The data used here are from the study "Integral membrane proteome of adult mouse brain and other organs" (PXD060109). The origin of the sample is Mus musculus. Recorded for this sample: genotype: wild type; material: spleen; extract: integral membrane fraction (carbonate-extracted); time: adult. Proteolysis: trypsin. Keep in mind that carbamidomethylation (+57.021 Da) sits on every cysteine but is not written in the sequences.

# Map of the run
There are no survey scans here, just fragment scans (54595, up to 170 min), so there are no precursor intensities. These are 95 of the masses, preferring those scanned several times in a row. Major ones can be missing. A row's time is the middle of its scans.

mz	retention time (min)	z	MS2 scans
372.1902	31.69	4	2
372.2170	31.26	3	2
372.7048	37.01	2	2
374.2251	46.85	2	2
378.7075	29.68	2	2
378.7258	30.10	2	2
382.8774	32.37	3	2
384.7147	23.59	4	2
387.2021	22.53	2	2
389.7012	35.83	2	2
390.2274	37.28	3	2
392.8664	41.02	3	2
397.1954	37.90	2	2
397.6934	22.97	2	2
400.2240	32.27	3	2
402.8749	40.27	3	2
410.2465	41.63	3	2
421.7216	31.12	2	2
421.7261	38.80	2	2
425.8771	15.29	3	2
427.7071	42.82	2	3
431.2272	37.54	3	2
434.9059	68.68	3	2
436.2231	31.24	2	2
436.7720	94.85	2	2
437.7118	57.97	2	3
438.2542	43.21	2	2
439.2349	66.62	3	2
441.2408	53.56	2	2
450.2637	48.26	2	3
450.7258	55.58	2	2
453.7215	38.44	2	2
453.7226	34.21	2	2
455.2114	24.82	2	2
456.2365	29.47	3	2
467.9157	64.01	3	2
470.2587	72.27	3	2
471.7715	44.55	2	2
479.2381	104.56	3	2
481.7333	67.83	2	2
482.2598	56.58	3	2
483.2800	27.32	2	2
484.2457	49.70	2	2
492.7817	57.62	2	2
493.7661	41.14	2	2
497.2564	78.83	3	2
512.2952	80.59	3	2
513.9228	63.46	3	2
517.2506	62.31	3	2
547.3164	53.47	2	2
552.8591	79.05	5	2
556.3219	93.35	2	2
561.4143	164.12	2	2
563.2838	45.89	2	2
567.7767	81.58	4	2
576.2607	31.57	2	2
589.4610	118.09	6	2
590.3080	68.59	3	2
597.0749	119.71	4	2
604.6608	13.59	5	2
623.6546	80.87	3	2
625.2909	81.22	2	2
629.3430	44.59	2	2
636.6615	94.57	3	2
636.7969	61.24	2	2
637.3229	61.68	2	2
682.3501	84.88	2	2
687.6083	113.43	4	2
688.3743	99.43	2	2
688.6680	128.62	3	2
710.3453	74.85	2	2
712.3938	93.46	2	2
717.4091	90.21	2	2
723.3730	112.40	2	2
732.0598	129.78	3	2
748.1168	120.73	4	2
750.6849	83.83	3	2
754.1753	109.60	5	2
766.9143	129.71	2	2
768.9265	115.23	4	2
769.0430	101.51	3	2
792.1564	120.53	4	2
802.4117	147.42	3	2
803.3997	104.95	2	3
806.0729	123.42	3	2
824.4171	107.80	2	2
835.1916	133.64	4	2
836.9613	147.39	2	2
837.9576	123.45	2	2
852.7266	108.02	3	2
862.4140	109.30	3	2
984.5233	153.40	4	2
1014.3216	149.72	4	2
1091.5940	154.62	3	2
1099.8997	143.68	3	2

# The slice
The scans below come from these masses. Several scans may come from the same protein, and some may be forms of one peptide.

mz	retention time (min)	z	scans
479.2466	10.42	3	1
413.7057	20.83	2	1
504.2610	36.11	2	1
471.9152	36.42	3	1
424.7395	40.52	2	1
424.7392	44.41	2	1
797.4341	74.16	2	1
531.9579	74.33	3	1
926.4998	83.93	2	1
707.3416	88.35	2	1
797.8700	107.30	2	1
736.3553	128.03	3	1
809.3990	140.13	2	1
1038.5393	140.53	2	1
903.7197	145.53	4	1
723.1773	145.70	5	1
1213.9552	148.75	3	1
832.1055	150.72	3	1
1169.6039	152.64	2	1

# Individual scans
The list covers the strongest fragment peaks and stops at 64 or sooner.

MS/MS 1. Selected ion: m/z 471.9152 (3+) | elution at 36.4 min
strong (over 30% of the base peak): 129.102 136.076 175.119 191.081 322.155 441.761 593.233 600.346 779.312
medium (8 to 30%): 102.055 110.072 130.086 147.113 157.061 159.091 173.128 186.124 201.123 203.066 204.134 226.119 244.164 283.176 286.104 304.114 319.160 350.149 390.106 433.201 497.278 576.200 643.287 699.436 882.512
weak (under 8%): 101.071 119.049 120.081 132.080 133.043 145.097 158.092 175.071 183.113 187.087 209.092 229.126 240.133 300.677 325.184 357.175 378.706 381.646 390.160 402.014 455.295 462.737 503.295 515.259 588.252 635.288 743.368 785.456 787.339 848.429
Leading candidate: SDTVEPGKPGVATR - almost certain, 99%
From: Rho family-interacting cell polarization regulator 2 (Ripor2, Q80U16)
Assignments:
102.055 → immonium E
158.092 → y1-NH3
175.071 → a2
175.119 → y1
203.066 → b2
283.176 → int PGK
286.104 → b3-H2O
300.677 → y6^2
304.114 → b3
325.184 → int PGVA
441.761 → y9^2
497.278 → y10-H2O^2
503.295 → y5
600.346 → y6
785.456 → y8
882.512 → y9
Probably co-isolated: YWCNDGK, charge 2, m/z 471.69; its peaks: y1 147.113, y2 204.134, y3 319.160, b2 350.149, y4 433.201, y5 593.233, y6 779.312

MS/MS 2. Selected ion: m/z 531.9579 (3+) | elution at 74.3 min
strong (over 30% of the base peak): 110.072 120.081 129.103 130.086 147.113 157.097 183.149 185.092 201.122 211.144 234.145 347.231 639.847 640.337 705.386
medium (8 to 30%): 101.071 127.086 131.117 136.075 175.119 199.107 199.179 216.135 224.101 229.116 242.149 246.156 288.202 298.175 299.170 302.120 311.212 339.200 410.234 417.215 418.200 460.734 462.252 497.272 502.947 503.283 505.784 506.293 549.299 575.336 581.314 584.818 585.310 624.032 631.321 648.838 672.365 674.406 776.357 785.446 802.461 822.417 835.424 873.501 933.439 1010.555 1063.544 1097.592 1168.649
Leading candidate: SPLQASHAQVLDLSK - almost certain, 99%
From: Leucine-rich repeat-containing protein 25 (Lrrc25, Q8K1T1)
Assignments:
101.071 → immonium Q
110.072 → immonium H
129.103 → y1-H2O
130.086 → y1-NH3
147.113 → y1
157.097 → a2
183.149 → int PL-CO
185.092 → b2
201.122 → int LS
211.144 → int PL
216.135 → y2-H2O
229.116 → int LD
234.145 → y2
242.149 → int LQ
298.175 → b3
299.170 → int AQV
339.200 → int PLQ
347.231 → y3
460.734 → b9^2
462.252 → y4
497.272 → b5
502.947 → y14^3
503.283 → y14^3 13C
505.784 → y9^2
549.299 → y10^2
575.336 → y5
584.818 → y11^2
639.847 → y12-H2O^2
640.337 → y12-NH3^2
648.838 → y12^2
674.406 → y6
705.386 → y13^2
785.446 → y7-NH3
802.461 → y7
873.501 → y8
1010.555 → y9
1097.592 → y10
1168.649 → y11

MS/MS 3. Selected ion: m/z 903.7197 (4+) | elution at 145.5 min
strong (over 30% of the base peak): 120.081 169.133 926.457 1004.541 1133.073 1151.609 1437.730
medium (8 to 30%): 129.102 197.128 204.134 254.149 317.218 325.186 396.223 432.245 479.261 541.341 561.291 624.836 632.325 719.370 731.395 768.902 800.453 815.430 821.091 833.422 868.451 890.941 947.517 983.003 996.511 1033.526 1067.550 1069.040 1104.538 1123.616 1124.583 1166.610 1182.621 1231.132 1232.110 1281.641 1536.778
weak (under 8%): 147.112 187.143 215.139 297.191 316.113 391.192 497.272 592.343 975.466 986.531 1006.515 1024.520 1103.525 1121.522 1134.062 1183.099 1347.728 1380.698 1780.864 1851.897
Leading candidate: KLDALTTGFGFPVGAATLADEVGVDVAQHVAEDLGK - almost certain, 99%
From: Trifunctional enzyme subunit alpha, mitochondrial (Hadha, Q8BMS1)
Assignments:
120.081 → immonium F
129.102 → y1-H2O
147.112 → y1
169.133 → int PV-CO
187.143 → int LT-CO
197.128 → int PV
204.134 → y2
215.139 → int LT
254.149 → int PVG
316.113 → int ADE
317.218 → y3
325.186 → int PVGA
396.223 → int PVGAA
432.245 → y4
497.272 → int PVGAAT
541.341 → b5
561.291 → y5
624.836 → b12^2
632.325 → y6
719.370 → y14^2
731.395 → y7
768.902 → y15^2
800.453 → b8
815.430 → b17-H2O^2
821.091 → y25^3
833.422 → y16^2
868.451 → y8
890.941 → y17^2
926.457 → y18^2
947.517 → b9
983.003 → y19^2
986.531 → b10-H2O
996.511 → y9
1004.541 → b10
1024.520 → y31^3
1033.526 → y20^2
1067.550 → y10
1069.040 → y21^2
1123.616 → a11
1133.073 → y23^2
1151.609 → b11
1166.610 → y11
1182.621 → y24^2
1231.132 → y25^2
1281.641 → y12
1347.728 → b13
1380.698 → y13
1437.730 → y14
1780.864 → y17
1851.897 → y18

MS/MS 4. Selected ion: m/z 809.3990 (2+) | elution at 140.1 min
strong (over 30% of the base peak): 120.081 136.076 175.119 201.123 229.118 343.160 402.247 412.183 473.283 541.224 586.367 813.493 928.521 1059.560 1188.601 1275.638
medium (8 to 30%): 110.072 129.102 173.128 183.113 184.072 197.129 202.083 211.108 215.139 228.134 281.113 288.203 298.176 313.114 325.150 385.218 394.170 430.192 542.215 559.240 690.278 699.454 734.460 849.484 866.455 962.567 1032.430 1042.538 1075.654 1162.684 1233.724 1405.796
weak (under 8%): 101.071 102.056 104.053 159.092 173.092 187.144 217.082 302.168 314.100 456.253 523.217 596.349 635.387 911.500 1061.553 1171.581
Leading candidate: [+27.9949]-SLNSEMDNILANLR - more likely than not, 75% / S[+27.9949]LNSEMDNILANLR - less likely, 10%
Same sequence; the site is what is uncertain.
From: Trifunctional enzyme subunit alpha, mitochondrial (Hadha, Q8BMS1)
Assignments, assuming the first:
102.056 → immonium E
104.053 → immonium M
175.119 → y1
184.072 → int NS-H2O
201.123 → a2
202.083 → int NS
211.108 → b2-H2O
217.082 → int SE
228.134 → int LN
229.118 → b2
288.203 → y2
325.150 → b3-H2O
343.160 → b3
385.218 → y3-NH3
402.247 → y3
412.183 → b4-H2O
430.192 → b4
456.253 → y4-NH3
473.283 → y4
541.224 → b5-H2O
542.215 → b5-NH3
559.240 → b5
586.367 → y5
690.278 → b6
699.454 → y6
813.493 → y7
911.500 → y8-NH3
928.521 → y8
1032.430 → b9
1042.538 → y9-NH3
1059.560 → y9
1171.581 → y10-NH3
1188.601 → y10
1275.638 → y11

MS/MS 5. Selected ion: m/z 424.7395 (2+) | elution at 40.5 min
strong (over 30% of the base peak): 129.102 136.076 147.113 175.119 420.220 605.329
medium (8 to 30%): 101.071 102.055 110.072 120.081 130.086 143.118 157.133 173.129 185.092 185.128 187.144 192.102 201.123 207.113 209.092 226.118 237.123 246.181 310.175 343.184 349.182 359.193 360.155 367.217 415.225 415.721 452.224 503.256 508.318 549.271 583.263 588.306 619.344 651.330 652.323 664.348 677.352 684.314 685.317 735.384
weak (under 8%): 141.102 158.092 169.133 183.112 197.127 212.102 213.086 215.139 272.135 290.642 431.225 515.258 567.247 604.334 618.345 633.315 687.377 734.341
Leading candidate: LAS[+27.9949]SLTTK - less likely, 10% / LASS[+27.9949]LTTK - less likely, 10% / LASSLT[+27.9949]TK - less likely, 10% / LASSLTT[+27.9949]K - less likely, 10%
Same sequence; the site is what is uncertain.
From: Cytochrome b-c1 complex subunit 2, mitochondrial (Uqcrc2, Q9DB77), if the peptide is right
Assignments, assuming the first:
129.102 → y1-H2O
130.086 → y1-NH3
147.113 → y1
157.133 → a2
185.128 → b2
359.193 → y7-H2O^2
664.348 → y6
735.384 → y7

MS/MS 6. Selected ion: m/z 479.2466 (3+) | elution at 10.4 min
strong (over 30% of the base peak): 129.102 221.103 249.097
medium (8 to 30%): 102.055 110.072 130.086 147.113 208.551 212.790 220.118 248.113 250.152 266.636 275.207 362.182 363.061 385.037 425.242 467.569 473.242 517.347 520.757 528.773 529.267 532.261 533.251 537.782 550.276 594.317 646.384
Leading candidate: no confident match

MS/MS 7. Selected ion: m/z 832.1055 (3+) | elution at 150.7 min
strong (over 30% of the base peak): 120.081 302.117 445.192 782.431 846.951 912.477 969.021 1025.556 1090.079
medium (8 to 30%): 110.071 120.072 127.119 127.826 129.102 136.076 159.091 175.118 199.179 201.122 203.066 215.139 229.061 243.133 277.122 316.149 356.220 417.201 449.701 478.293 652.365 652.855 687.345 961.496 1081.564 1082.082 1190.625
Leading candidate: SDIEILMEFLLNVTTAPEFRR - almost certain, 99%
From: Cytochrome b-c1 complex subunit 2, mitochondrial (Uqcrc2, Q9DB77)
Assignments:
120.081 → immonium F
175.118 → y1
201.122 → int VT
203.066 → b2
215.139 → int IE-CO
243.133 → int IE
316.149 → b3
356.220 → int IEI
445.192 → b4
478.293 → y3
652.365 → y11^2
687.345 → y5-NH3
782.431 → y13^2
846.951 → y14^2
912.477 → y15^2
969.021 → y16^2
1025.556 → y17^2
1081.564 → y18-NH3^2
1090.079 → y18^2
1190.625 → y10

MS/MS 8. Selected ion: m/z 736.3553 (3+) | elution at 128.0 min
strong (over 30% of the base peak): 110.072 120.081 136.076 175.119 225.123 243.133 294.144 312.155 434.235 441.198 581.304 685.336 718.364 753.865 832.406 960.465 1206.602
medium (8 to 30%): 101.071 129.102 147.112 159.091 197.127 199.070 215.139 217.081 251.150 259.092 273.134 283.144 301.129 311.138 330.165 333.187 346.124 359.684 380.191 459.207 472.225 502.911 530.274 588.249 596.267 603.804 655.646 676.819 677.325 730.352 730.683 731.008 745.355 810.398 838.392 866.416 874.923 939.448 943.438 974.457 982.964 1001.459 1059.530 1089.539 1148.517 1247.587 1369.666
Leading candidate: [+27.9949]-ITSEELHYFVQNHFTSAR - highly likely, 85% / IT[+27.9949]SEELHYFVQNHFTSAR - less likely, 5%
Same sequence; the site is what is uncertain.
From: Cytochrome b-c1 complex subunit 2, mitochondrial (Uqcrc2, Q9DB77)
Assignments, assuming the first:
101.071 → immonium Q
110.072 → immonium H
120.081 → immonium F
136.076 → immonium Y
175.119 → y1
199.070 → int SE-H2O
215.139 → a2
217.081 → int SE
225.123 → b2-H2O
243.133 → b2
251.150 → int LH
259.092 → int EE
273.134 → int HY-CO
283.144 → int YF-CO
301.129 → int HY
311.138 → int YF
312.155 → b3-H2O
330.165 → b3
333.187 → y3
346.124 → int SEE
359.684 → y6^2
380.191 → int ELH
434.235 → y4
441.198 → b4-H2O
459.207 → b4
472.225 → y8-NH3^2
530.274 → y9^2
581.304 → y5
588.249 → b5
603.804 → y10^2
655.646 → y16^3
676.819 → y11-NH3^2
677.325 → y11-NH3^2 13C
685.336 → y11^2
718.364 → y6
730.352 → precursor-H2O^3
730.683 → precursor-NH3^3
745.355 → b12^2
753.865 → y12^2
810.398 → y13^2
832.406 → y7
838.392 → b7
866.416 → y14-NH3^2
874.923 → y14^2
939.448 → y15^2
943.438 → y8-NH3
960.465 → y8
974.457 → y16-NH3^2
982.964 → y16^2
1001.459 → b8
1059.530 → y9
1148.517 → b9
1206.602 → y10
1247.587 → b10
1369.666 → y11

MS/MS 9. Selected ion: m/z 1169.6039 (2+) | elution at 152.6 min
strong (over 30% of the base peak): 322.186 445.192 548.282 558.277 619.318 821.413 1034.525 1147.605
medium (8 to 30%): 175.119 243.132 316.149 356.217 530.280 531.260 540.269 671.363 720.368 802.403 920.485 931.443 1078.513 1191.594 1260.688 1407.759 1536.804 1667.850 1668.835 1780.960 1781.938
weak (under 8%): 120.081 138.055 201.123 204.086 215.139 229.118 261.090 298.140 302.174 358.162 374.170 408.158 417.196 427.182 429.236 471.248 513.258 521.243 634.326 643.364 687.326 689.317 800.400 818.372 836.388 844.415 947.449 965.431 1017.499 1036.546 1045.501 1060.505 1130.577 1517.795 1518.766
Compared with scan 7, this peptide measures about 156.10 Da lighter. Shared peaks include that scan's b3, b4 and y1. Moved by the same mass: scan 7's y3 to 322.186 (y2 here), y10 to 1034.525 (y9 here).
Leading candidate: SDIEILMEFLLNVTTAPEFR - almost certain, 99%
From: Cytochrome b-c1 complex subunit 2, mitochondrial (Uqcrc2, Q9DB77)
Assignments:
120.081 → immonium F
175.119 → y1
201.123 → int VT
215.139 → int IE-CO
229.118 → int DI
243.132 → int IE
261.090 → int ME
298.140 → b3-H2O
316.149 → b3
322.186 → y2
356.217 → int IEI
358.162 → int DIE
374.170 → int PEF
408.158 → int MEF
417.196 → a4
427.182 → b4-H2O
445.192 → b4
471.248 → int DIEI
521.243 → int LMEF
530.280 → y4-H2O
531.260 → y4-NH3
540.269 → b5-H2O
548.282 → y4
558.277 → b5
619.318 → y5
643.364 → a6
671.363 → b6
720.368 → y6
802.403 → b7
821.413 → y7
920.485 → y8
931.443 → b8
1017.499 → y9-NH3
1034.525 → y9
1060.505 → b9-H2O
1078.513 → b9
1130.577 → y10-NH3
1147.605 → y10
1191.594 → b10
1260.688 → y11
1407.759 → y12
1517.795 → b13
1536.804 → y13
1667.850 → y14

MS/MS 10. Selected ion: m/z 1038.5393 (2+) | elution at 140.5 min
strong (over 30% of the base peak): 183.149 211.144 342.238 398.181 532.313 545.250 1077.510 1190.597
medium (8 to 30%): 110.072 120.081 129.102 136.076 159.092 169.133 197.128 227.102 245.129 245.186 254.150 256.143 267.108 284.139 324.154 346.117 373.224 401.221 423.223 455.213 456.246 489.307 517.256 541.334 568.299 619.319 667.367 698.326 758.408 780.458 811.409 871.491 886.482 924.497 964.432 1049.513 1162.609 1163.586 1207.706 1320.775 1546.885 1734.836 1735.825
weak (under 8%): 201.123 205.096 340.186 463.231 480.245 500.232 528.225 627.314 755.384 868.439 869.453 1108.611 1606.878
Leading candidate: HEPVGVCGQIIPWNFPLL - almost certain, 99%
From: Aldehyde dehydrogenase, mitochondrial (Aldh2, P47738)
Assignments:
110.072 → immonium H
120.081 → immonium F
159.092 → immonium W
245.186 → y2
254.150 → int PVG
267.108 → b2
342.238 → y3
346.117 → int CGQ
398.181 → int PWN
463.231 → b4
489.307 → y4
545.250 → int PWNF
619.319 → b6
755.384 → int PWNFPL
869.453 → y7-NH3
886.482 → y7
964.432 → b9
1049.513 → a10
1077.510 → b10
1162.609 → a11
1190.597 → b11
1734.836 → b15
1735.825 → b15 13C

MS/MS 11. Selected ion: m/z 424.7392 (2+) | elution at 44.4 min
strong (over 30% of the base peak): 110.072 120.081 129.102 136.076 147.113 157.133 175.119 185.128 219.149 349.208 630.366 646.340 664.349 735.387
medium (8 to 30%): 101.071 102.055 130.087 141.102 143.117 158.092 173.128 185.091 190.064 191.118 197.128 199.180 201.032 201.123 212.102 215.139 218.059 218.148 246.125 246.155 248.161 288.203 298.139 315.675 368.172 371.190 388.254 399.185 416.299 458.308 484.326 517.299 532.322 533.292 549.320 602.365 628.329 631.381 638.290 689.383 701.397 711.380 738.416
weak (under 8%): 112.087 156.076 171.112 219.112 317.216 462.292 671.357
Leading candidate: LAS[+27.9949]SLTTK - more likely than not, 80% / LASS[+27.9949]LTTK - less likely, 10%
Same sequence; the site is what is uncertain.
From: Cytochrome b-c1 complex subunit 2, mitochondrial (Uqcrc2, Q9DB77)
Assignments, assuming the first:
129.102 → y1-H2O
130.087 → y1-NH3
147.113 → y1
157.133 → a2
185.128 → b2
248.161 → y2
349.208 → y3
462.292 → y4
549.320 → y5
646.340 → y6-H2O
664.349 → y6
735.387 → y7

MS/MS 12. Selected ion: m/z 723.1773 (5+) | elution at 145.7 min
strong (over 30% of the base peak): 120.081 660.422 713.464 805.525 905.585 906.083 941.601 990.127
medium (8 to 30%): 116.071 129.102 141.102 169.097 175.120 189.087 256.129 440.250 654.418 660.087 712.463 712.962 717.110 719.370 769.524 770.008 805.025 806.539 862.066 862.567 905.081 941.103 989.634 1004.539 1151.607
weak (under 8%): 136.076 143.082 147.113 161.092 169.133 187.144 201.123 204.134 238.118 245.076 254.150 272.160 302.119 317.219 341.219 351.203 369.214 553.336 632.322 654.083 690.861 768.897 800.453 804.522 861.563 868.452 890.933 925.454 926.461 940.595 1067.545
The same neutral mass as scan 3, at another charge and at about the same time. The peaks in common include scan 3's y3, y6, y8, y10, y14^2, y15^2, y17^2 and y18^2.
Leading candidate: KLDALTTGFGFPVGAATLADEVGVDVAQHVAEDLGK - highly likely, 90%
From: Trifunctional enzyme subunit alpha, mitochondrial (Hadha, Q8BMS1)
Assignments:
120.081 → immonium F
129.102 → y1-H2O
147.113 → y1
204.134 → y2
317.219 → y3
632.322 → y6
690.861 → y13^2
719.370 → y14^2
768.897 → y15^2
800.453 → b8
868.452 → y8
890.933 → y17^2
926.461 → y18^2
1004.539 → b10
1067.545 → y10
1151.607 → b11

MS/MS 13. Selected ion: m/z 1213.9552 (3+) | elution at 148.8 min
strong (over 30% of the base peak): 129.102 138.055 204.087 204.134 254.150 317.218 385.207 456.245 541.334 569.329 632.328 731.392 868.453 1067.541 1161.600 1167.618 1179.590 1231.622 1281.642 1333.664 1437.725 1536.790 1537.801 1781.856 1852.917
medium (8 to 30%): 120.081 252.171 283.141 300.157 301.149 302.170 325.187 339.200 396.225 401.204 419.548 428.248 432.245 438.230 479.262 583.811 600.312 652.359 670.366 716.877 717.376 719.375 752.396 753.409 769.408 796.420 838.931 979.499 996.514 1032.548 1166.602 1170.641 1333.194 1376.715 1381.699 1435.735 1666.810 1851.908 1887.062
Compared with scan 12, this peptide measures about 27.99 Da heavier. The peaks in common include that scan's y2, y3, y6, y8, y10 and y14^2. Shifted by that mass: scan 12's b10 to 1032.548, b11 to 1179.590.
Leading candidate: [+27.9949]-KLDALTTGFGFPVGAATLADEVGVDVAQHVAEDLGK - highly likely, 90%
From: Trifunctional enzyme subunit alpha, mitochondrial (Hadha, Q8BMS1)
Assignments:
120.081 → immonium F
129.102 → a1
204.134 → y2
252.171 → b2-H2O
254.150 → int PVG
300.157 → int LDA
301.149 → int GAAT
317.218 → y3
325.187 → int PVGA
385.207 → b3
396.225 → int PVGAA
401.204 → int DALT
428.248 → a4
432.245 → y4
438.230 → b4-H2O
456.245 → b4
479.262 → b9-H2O^2
541.334 → a5
569.329 → b5
583.811 → y11^2
632.328 → y6
652.359 → b6-H2O
716.877 → b14^2
717.376 → b14^2 13C
719.375 → y14^2
731.392 → y7
752.396 → b15^2
753.409 → b7-H2O
868.453 → y8
996.514 → y9
1032.548 → b10
1067.541 → y10
1161.600 → b11-H2O
1166.602 → y11
1179.590 → b11
1281.642 → y12
1333.194 → y27^2
1437.725 → y14
1536.790 → y15
1537.801 → y15 13C
1851.908 → y18
1852.917 → y18 13C

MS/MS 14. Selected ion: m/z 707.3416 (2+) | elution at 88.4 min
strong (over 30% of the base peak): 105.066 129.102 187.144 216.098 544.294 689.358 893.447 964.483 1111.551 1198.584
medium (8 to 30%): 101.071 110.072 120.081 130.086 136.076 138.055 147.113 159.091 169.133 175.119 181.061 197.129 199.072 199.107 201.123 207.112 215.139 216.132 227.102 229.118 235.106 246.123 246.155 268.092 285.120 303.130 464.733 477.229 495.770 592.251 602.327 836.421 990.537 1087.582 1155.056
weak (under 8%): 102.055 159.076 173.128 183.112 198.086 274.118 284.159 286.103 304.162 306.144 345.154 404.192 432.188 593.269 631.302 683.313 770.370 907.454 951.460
Leading candidate: SQSFAGFSGLQER - almost certain, 99%
From: Rho family-interacting cell polarization regulator 2 (Ripor2, Q80U16)
Assignments:
101.071 → immonium Q
102.055 → immonium E
120.081 → immonium F
175.119 → y1
198.086 → b2-H2O
199.072 → b2-NH3
207.112 → int SF-CO
216.098 → b2
235.106 → int SF
285.120 → b3-H2O
286.103 → b3-NH3
303.130 → b3
304.162 → y2
306.144 → int SFA
432.188 → b4-H2O
602.327 → y5
689.358 → y6
836.421 → y7
893.447 → y8
964.483 → y9
1111.551 → y10
1198.584 → y11

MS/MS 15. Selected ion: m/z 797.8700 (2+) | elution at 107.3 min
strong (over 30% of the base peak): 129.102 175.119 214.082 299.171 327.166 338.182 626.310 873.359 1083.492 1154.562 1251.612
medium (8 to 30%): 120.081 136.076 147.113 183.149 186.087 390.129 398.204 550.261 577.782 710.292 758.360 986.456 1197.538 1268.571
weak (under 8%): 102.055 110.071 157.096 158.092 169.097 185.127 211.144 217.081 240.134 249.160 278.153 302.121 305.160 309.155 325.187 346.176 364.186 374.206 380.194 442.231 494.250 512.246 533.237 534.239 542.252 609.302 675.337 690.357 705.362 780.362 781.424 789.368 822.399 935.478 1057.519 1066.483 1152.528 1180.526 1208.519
Leading candidate: [+27.9949]-NALANPLYCPDYR - more likely than not, 80%
From: Cytochrome b-c1 complex subunit 2, mitochondrial (Uqcrc2, Q9DB77), if the peptide is right
Assignments:
136.076 → immonium Y
158.092 → y1-NH3
175.119 → y1
183.149 → int PL-CO
185.127 → int AL
186.087 → a2
211.144 → int PL
214.082 → b2
299.171 → a3
309.155 → b3-H2O
325.187 → int NPL
327.166 → b3
338.182 → y2
374.206 → int PLY
380.194 → b4-H2O
398.204 → b4
512.246 → b5
533.237 → y4-NH3
534.239 → int PLYC
542.252 → y8^2
550.261 → y4
609.302 → b6
705.362 → b7-NH3
710.292 → y5
873.359 → y6
1083.492 → y8
1197.538 → y9
1268.571 → y10

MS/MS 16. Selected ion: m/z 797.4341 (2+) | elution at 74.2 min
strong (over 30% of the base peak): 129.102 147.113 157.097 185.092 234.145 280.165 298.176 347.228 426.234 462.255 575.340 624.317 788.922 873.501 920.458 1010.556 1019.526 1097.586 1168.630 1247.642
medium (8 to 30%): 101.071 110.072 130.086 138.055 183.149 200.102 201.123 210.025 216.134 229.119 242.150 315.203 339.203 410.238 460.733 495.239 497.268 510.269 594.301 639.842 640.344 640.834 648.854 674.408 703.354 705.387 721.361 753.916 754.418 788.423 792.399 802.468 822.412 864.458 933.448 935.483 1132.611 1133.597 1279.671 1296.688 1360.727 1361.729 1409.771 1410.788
Same neutral mass as scan 2, at another charge and at about the same time. Recurring here: scan 2's y6, y7, y8, y9, y10, y11, y12^2 and y13^2.
Leading candidate: SPLQASHAQVLDLSK - almost certain, 99%
From: Leucine-rich repeat-containing protein 25 (Lrrc25, Q8K1T1)
Assignments:
101.071 → immonium Q
110.072 → immonium H
129.102 → y1-H2O
130.086 → y1-NH3
147.113 → y1
157.097 → a2
185.092 → b2
200.102 → int QA
201.123 → int LS
216.134 → y2-H2O
229.119 → int LD
234.145 → y2
242.150 → int LQ
280.165 → b3-H2O
298.176 → b3
339.203 → int PLQ
347.228 → y3
410.238 → int PLQA
426.234 → b4
460.733 → b9^2
462.255 → y4
497.268 → b5
510.269 → b10^2
575.340 → y5
624.317 → b12^2
639.842 → y12-H2O^2
648.854 → y12^2
674.408 → y6
703.354 → b7-H2O
705.387 → y13^2
721.361 → b7
753.916 → y14^2
754.418 → y14^2 13C
788.423 → precursor-H2O^2
788.922 → precursor-NH3^2
792.399 → b8
802.468 → y7
873.501 → y8
920.458 → b9
1010.556 → y9
1019.526 → b10
1097.586 → y10
1132.611 → b11
1168.630 → y11
1247.642 → b12
1279.671 → y12-NH3
1296.688 → y12
1360.727 → b13
1361.729 → b13 13C
1409.771 → y13

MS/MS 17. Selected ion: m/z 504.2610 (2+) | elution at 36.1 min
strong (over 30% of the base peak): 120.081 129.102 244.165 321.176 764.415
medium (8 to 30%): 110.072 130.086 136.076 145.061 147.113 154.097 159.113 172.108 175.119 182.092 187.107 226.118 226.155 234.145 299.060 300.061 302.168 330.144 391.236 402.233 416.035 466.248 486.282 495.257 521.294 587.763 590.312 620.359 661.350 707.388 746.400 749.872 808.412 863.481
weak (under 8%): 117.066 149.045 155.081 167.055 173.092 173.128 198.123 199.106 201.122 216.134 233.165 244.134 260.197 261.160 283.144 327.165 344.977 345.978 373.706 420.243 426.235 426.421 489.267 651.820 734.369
Leading candidate: QAFATSPASK - almost certain, 99%
From: Rho family-interacting cell polarization regulator 2 (Ripor2, Q80U16)
Assignments:
120.081 → immonium F
129.102 → y1-H2O
130.086 → y1-NH3
147.113 → y1
172.108 → a2
182.092 → b2-H2O
216.134 → y2-H2O
234.145 → y2
330.144 → b3-NH3
402.233 → y4
489.267 → y5
495.257 → precursor-H2O^2
590.312 → y6
661.350 → y7
808.412 → y8
Probably co-isolated: GSVGSVTVSSK, charge 2, m/z 504.27; its peaks: b2 145.061, y3 321.176, y4 420.243, y5 521.294, y6 620.359, y7 707.388, y8 764.415, y9 863.481

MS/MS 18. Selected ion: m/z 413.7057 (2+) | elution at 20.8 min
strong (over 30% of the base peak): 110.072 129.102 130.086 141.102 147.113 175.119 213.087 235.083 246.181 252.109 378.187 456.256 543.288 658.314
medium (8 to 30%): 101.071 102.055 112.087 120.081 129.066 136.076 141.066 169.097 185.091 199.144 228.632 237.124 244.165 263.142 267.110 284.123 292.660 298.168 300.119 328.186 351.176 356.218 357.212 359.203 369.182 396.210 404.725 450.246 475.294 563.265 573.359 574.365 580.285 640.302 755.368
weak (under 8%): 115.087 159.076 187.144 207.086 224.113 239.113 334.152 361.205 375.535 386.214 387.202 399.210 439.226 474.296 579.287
Leading candidate: APDSPPSR - almost certain, 99%
From: Leucine-rich repeat-containing protein 25 (Lrrc25, Q8K1T1)
Assignments:
112.087 → immonium R-NH3
141.102 → a2
169.097 → b2
175.119 → y1
228.632 → y4^2
263.142 → y5-H2O^2
284.123 → b3
300.119 → int PDS
359.203 → y3
369.182 → y7-H2O^2
378.187 → y7^2
439.226 → y4-NH3
456.256 → y4
543.288 → y5
640.302 → y6-H2O
658.314 → y6
755.368 → y7

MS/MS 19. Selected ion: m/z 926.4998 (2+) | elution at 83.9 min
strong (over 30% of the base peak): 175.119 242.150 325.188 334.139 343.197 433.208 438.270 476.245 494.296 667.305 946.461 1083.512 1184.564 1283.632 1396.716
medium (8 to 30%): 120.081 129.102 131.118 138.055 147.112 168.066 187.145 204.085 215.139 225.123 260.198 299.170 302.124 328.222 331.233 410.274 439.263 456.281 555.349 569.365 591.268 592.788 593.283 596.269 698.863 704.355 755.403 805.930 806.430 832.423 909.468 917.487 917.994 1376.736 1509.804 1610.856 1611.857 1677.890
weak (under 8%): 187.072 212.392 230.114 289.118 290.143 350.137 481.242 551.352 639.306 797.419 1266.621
Leading candidate: LQTLIVTHNQLDSVDR - almost certain, 99%
From: Leucine-rich repeat-containing protein 25 (Lrrc25, Q8K1T1)
Assignments:
175.119 → y1
187.145 → int TL-CO
215.139 → int TL
225.123 → b2-NH3
230.114 → int QT
242.150 → b2
290.143 → y2
325.188 → b3-H2O
328.222 → int TLI
343.197 → b3
438.270 → b4-H2O
456.281 → b4
476.245 → y4
551.352 → b5-H2O
569.365 → b5
591.268 → y5
592.788 → y10^2
698.863 → y12^2
704.355 → y6
755.403 → y13^2
797.419 → y14-NH3^2
805.930 → y14^2
806.430 → y14^2 13C
832.423 → y7
917.487 → precursor-H2O^2
917.994 → precursor-NH3^2
946.461 → y8
1083.512 → y9
1184.564 → y10
1266.621 → y11-NH3
1283.632 → y11
1376.736 → b12
1396.716 → y12
1509.804 → y13
1610.856 → y14
1611.857 → y14 13C
1677.890 → b15

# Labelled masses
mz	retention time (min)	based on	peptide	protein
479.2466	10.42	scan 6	not assigned	-
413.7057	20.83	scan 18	APDSPPSR	Lrrc25
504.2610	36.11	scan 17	QAFATSPASK	Ripor2
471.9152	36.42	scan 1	SDTVEPGKPGVATR	Ripor2
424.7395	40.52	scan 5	LAS[+27.9949]SLTTK (only a guess)	Uqcrc2, if the peptide is right
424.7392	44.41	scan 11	LAS[+27.9949]SLTTK (site uncertain)	Uqcrc2
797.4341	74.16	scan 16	SPLQASHAQVLDLSK	Lrrc25
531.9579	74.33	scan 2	SPLQASHAQVLDLSK	Lrrc25
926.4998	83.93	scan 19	LQTLIVTHNQLDSVDR	Lrrc25
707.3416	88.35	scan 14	SQSFAGFSGLQER	Ripor2
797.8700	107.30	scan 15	[+27.9949]-NALANPLYCPDYR (uncertain)	Uqcrc2, if the peptide is right
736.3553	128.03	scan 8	[+27.9949]-ITSEELHYFVQNHFTSAR (site uncertain)	Uqcrc2
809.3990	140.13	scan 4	[+27.9949]-SLNSEMDNILANLR (site uncertain)	Hadha
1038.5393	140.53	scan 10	HEPVGVCGQIIPWNFPLL	Aldh2
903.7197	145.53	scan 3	KLDALTTGFGFPVGAATLADEVGVDVAQHVAEDLGK	Hadha
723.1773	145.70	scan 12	KLDALTTGFGFPVGAATLADEVGVDVAQHVAEDLGK	Hadha
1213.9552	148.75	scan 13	[+27.9949]-KLDALTTGFGFPVGAATLADEVGVDVAQHVAEDLGK	Hadha
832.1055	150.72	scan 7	SDIEILMEFLLNVTTAPEFRR	Uqcrc2
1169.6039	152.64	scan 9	SDIEILMEFLLNVTTAPEFR	Uqcrc2

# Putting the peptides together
- Scans 1, 14 and 17: 3 peptides of Rho family-interacting cell polarization regulator 2 (Ripor2, Q80U16). These scans cover residues 44-56, 186-195 and 521-534 of its 1078 residues.
- Scans 2, 16, 18 and 19: 3 peptides of Leucine-rich repeat-containing protein 25 (Lrrc25, Q8K1T1). These scans cover residues 60-74, 91-106 and 235-242 of its 297 residues.
- Scans 3, 4, 12 and 13: 2 peptides of Trifunctional enzyme subunit alpha, mitochondrial (Hadha, Q8BMS1). These scans cover residues 570-605 and 647-660 of its 763 residues.
- Scans 7, 8, 9 and 11: 4 peptides of Cytochrome b-c1 complex subunit 2, mitochondrial (Uqcrc2, Q9DB77). These scans cover residues 85-92, 128-148 and 200-217 of its 453 residues. Scans 5 and 15 may belong here too.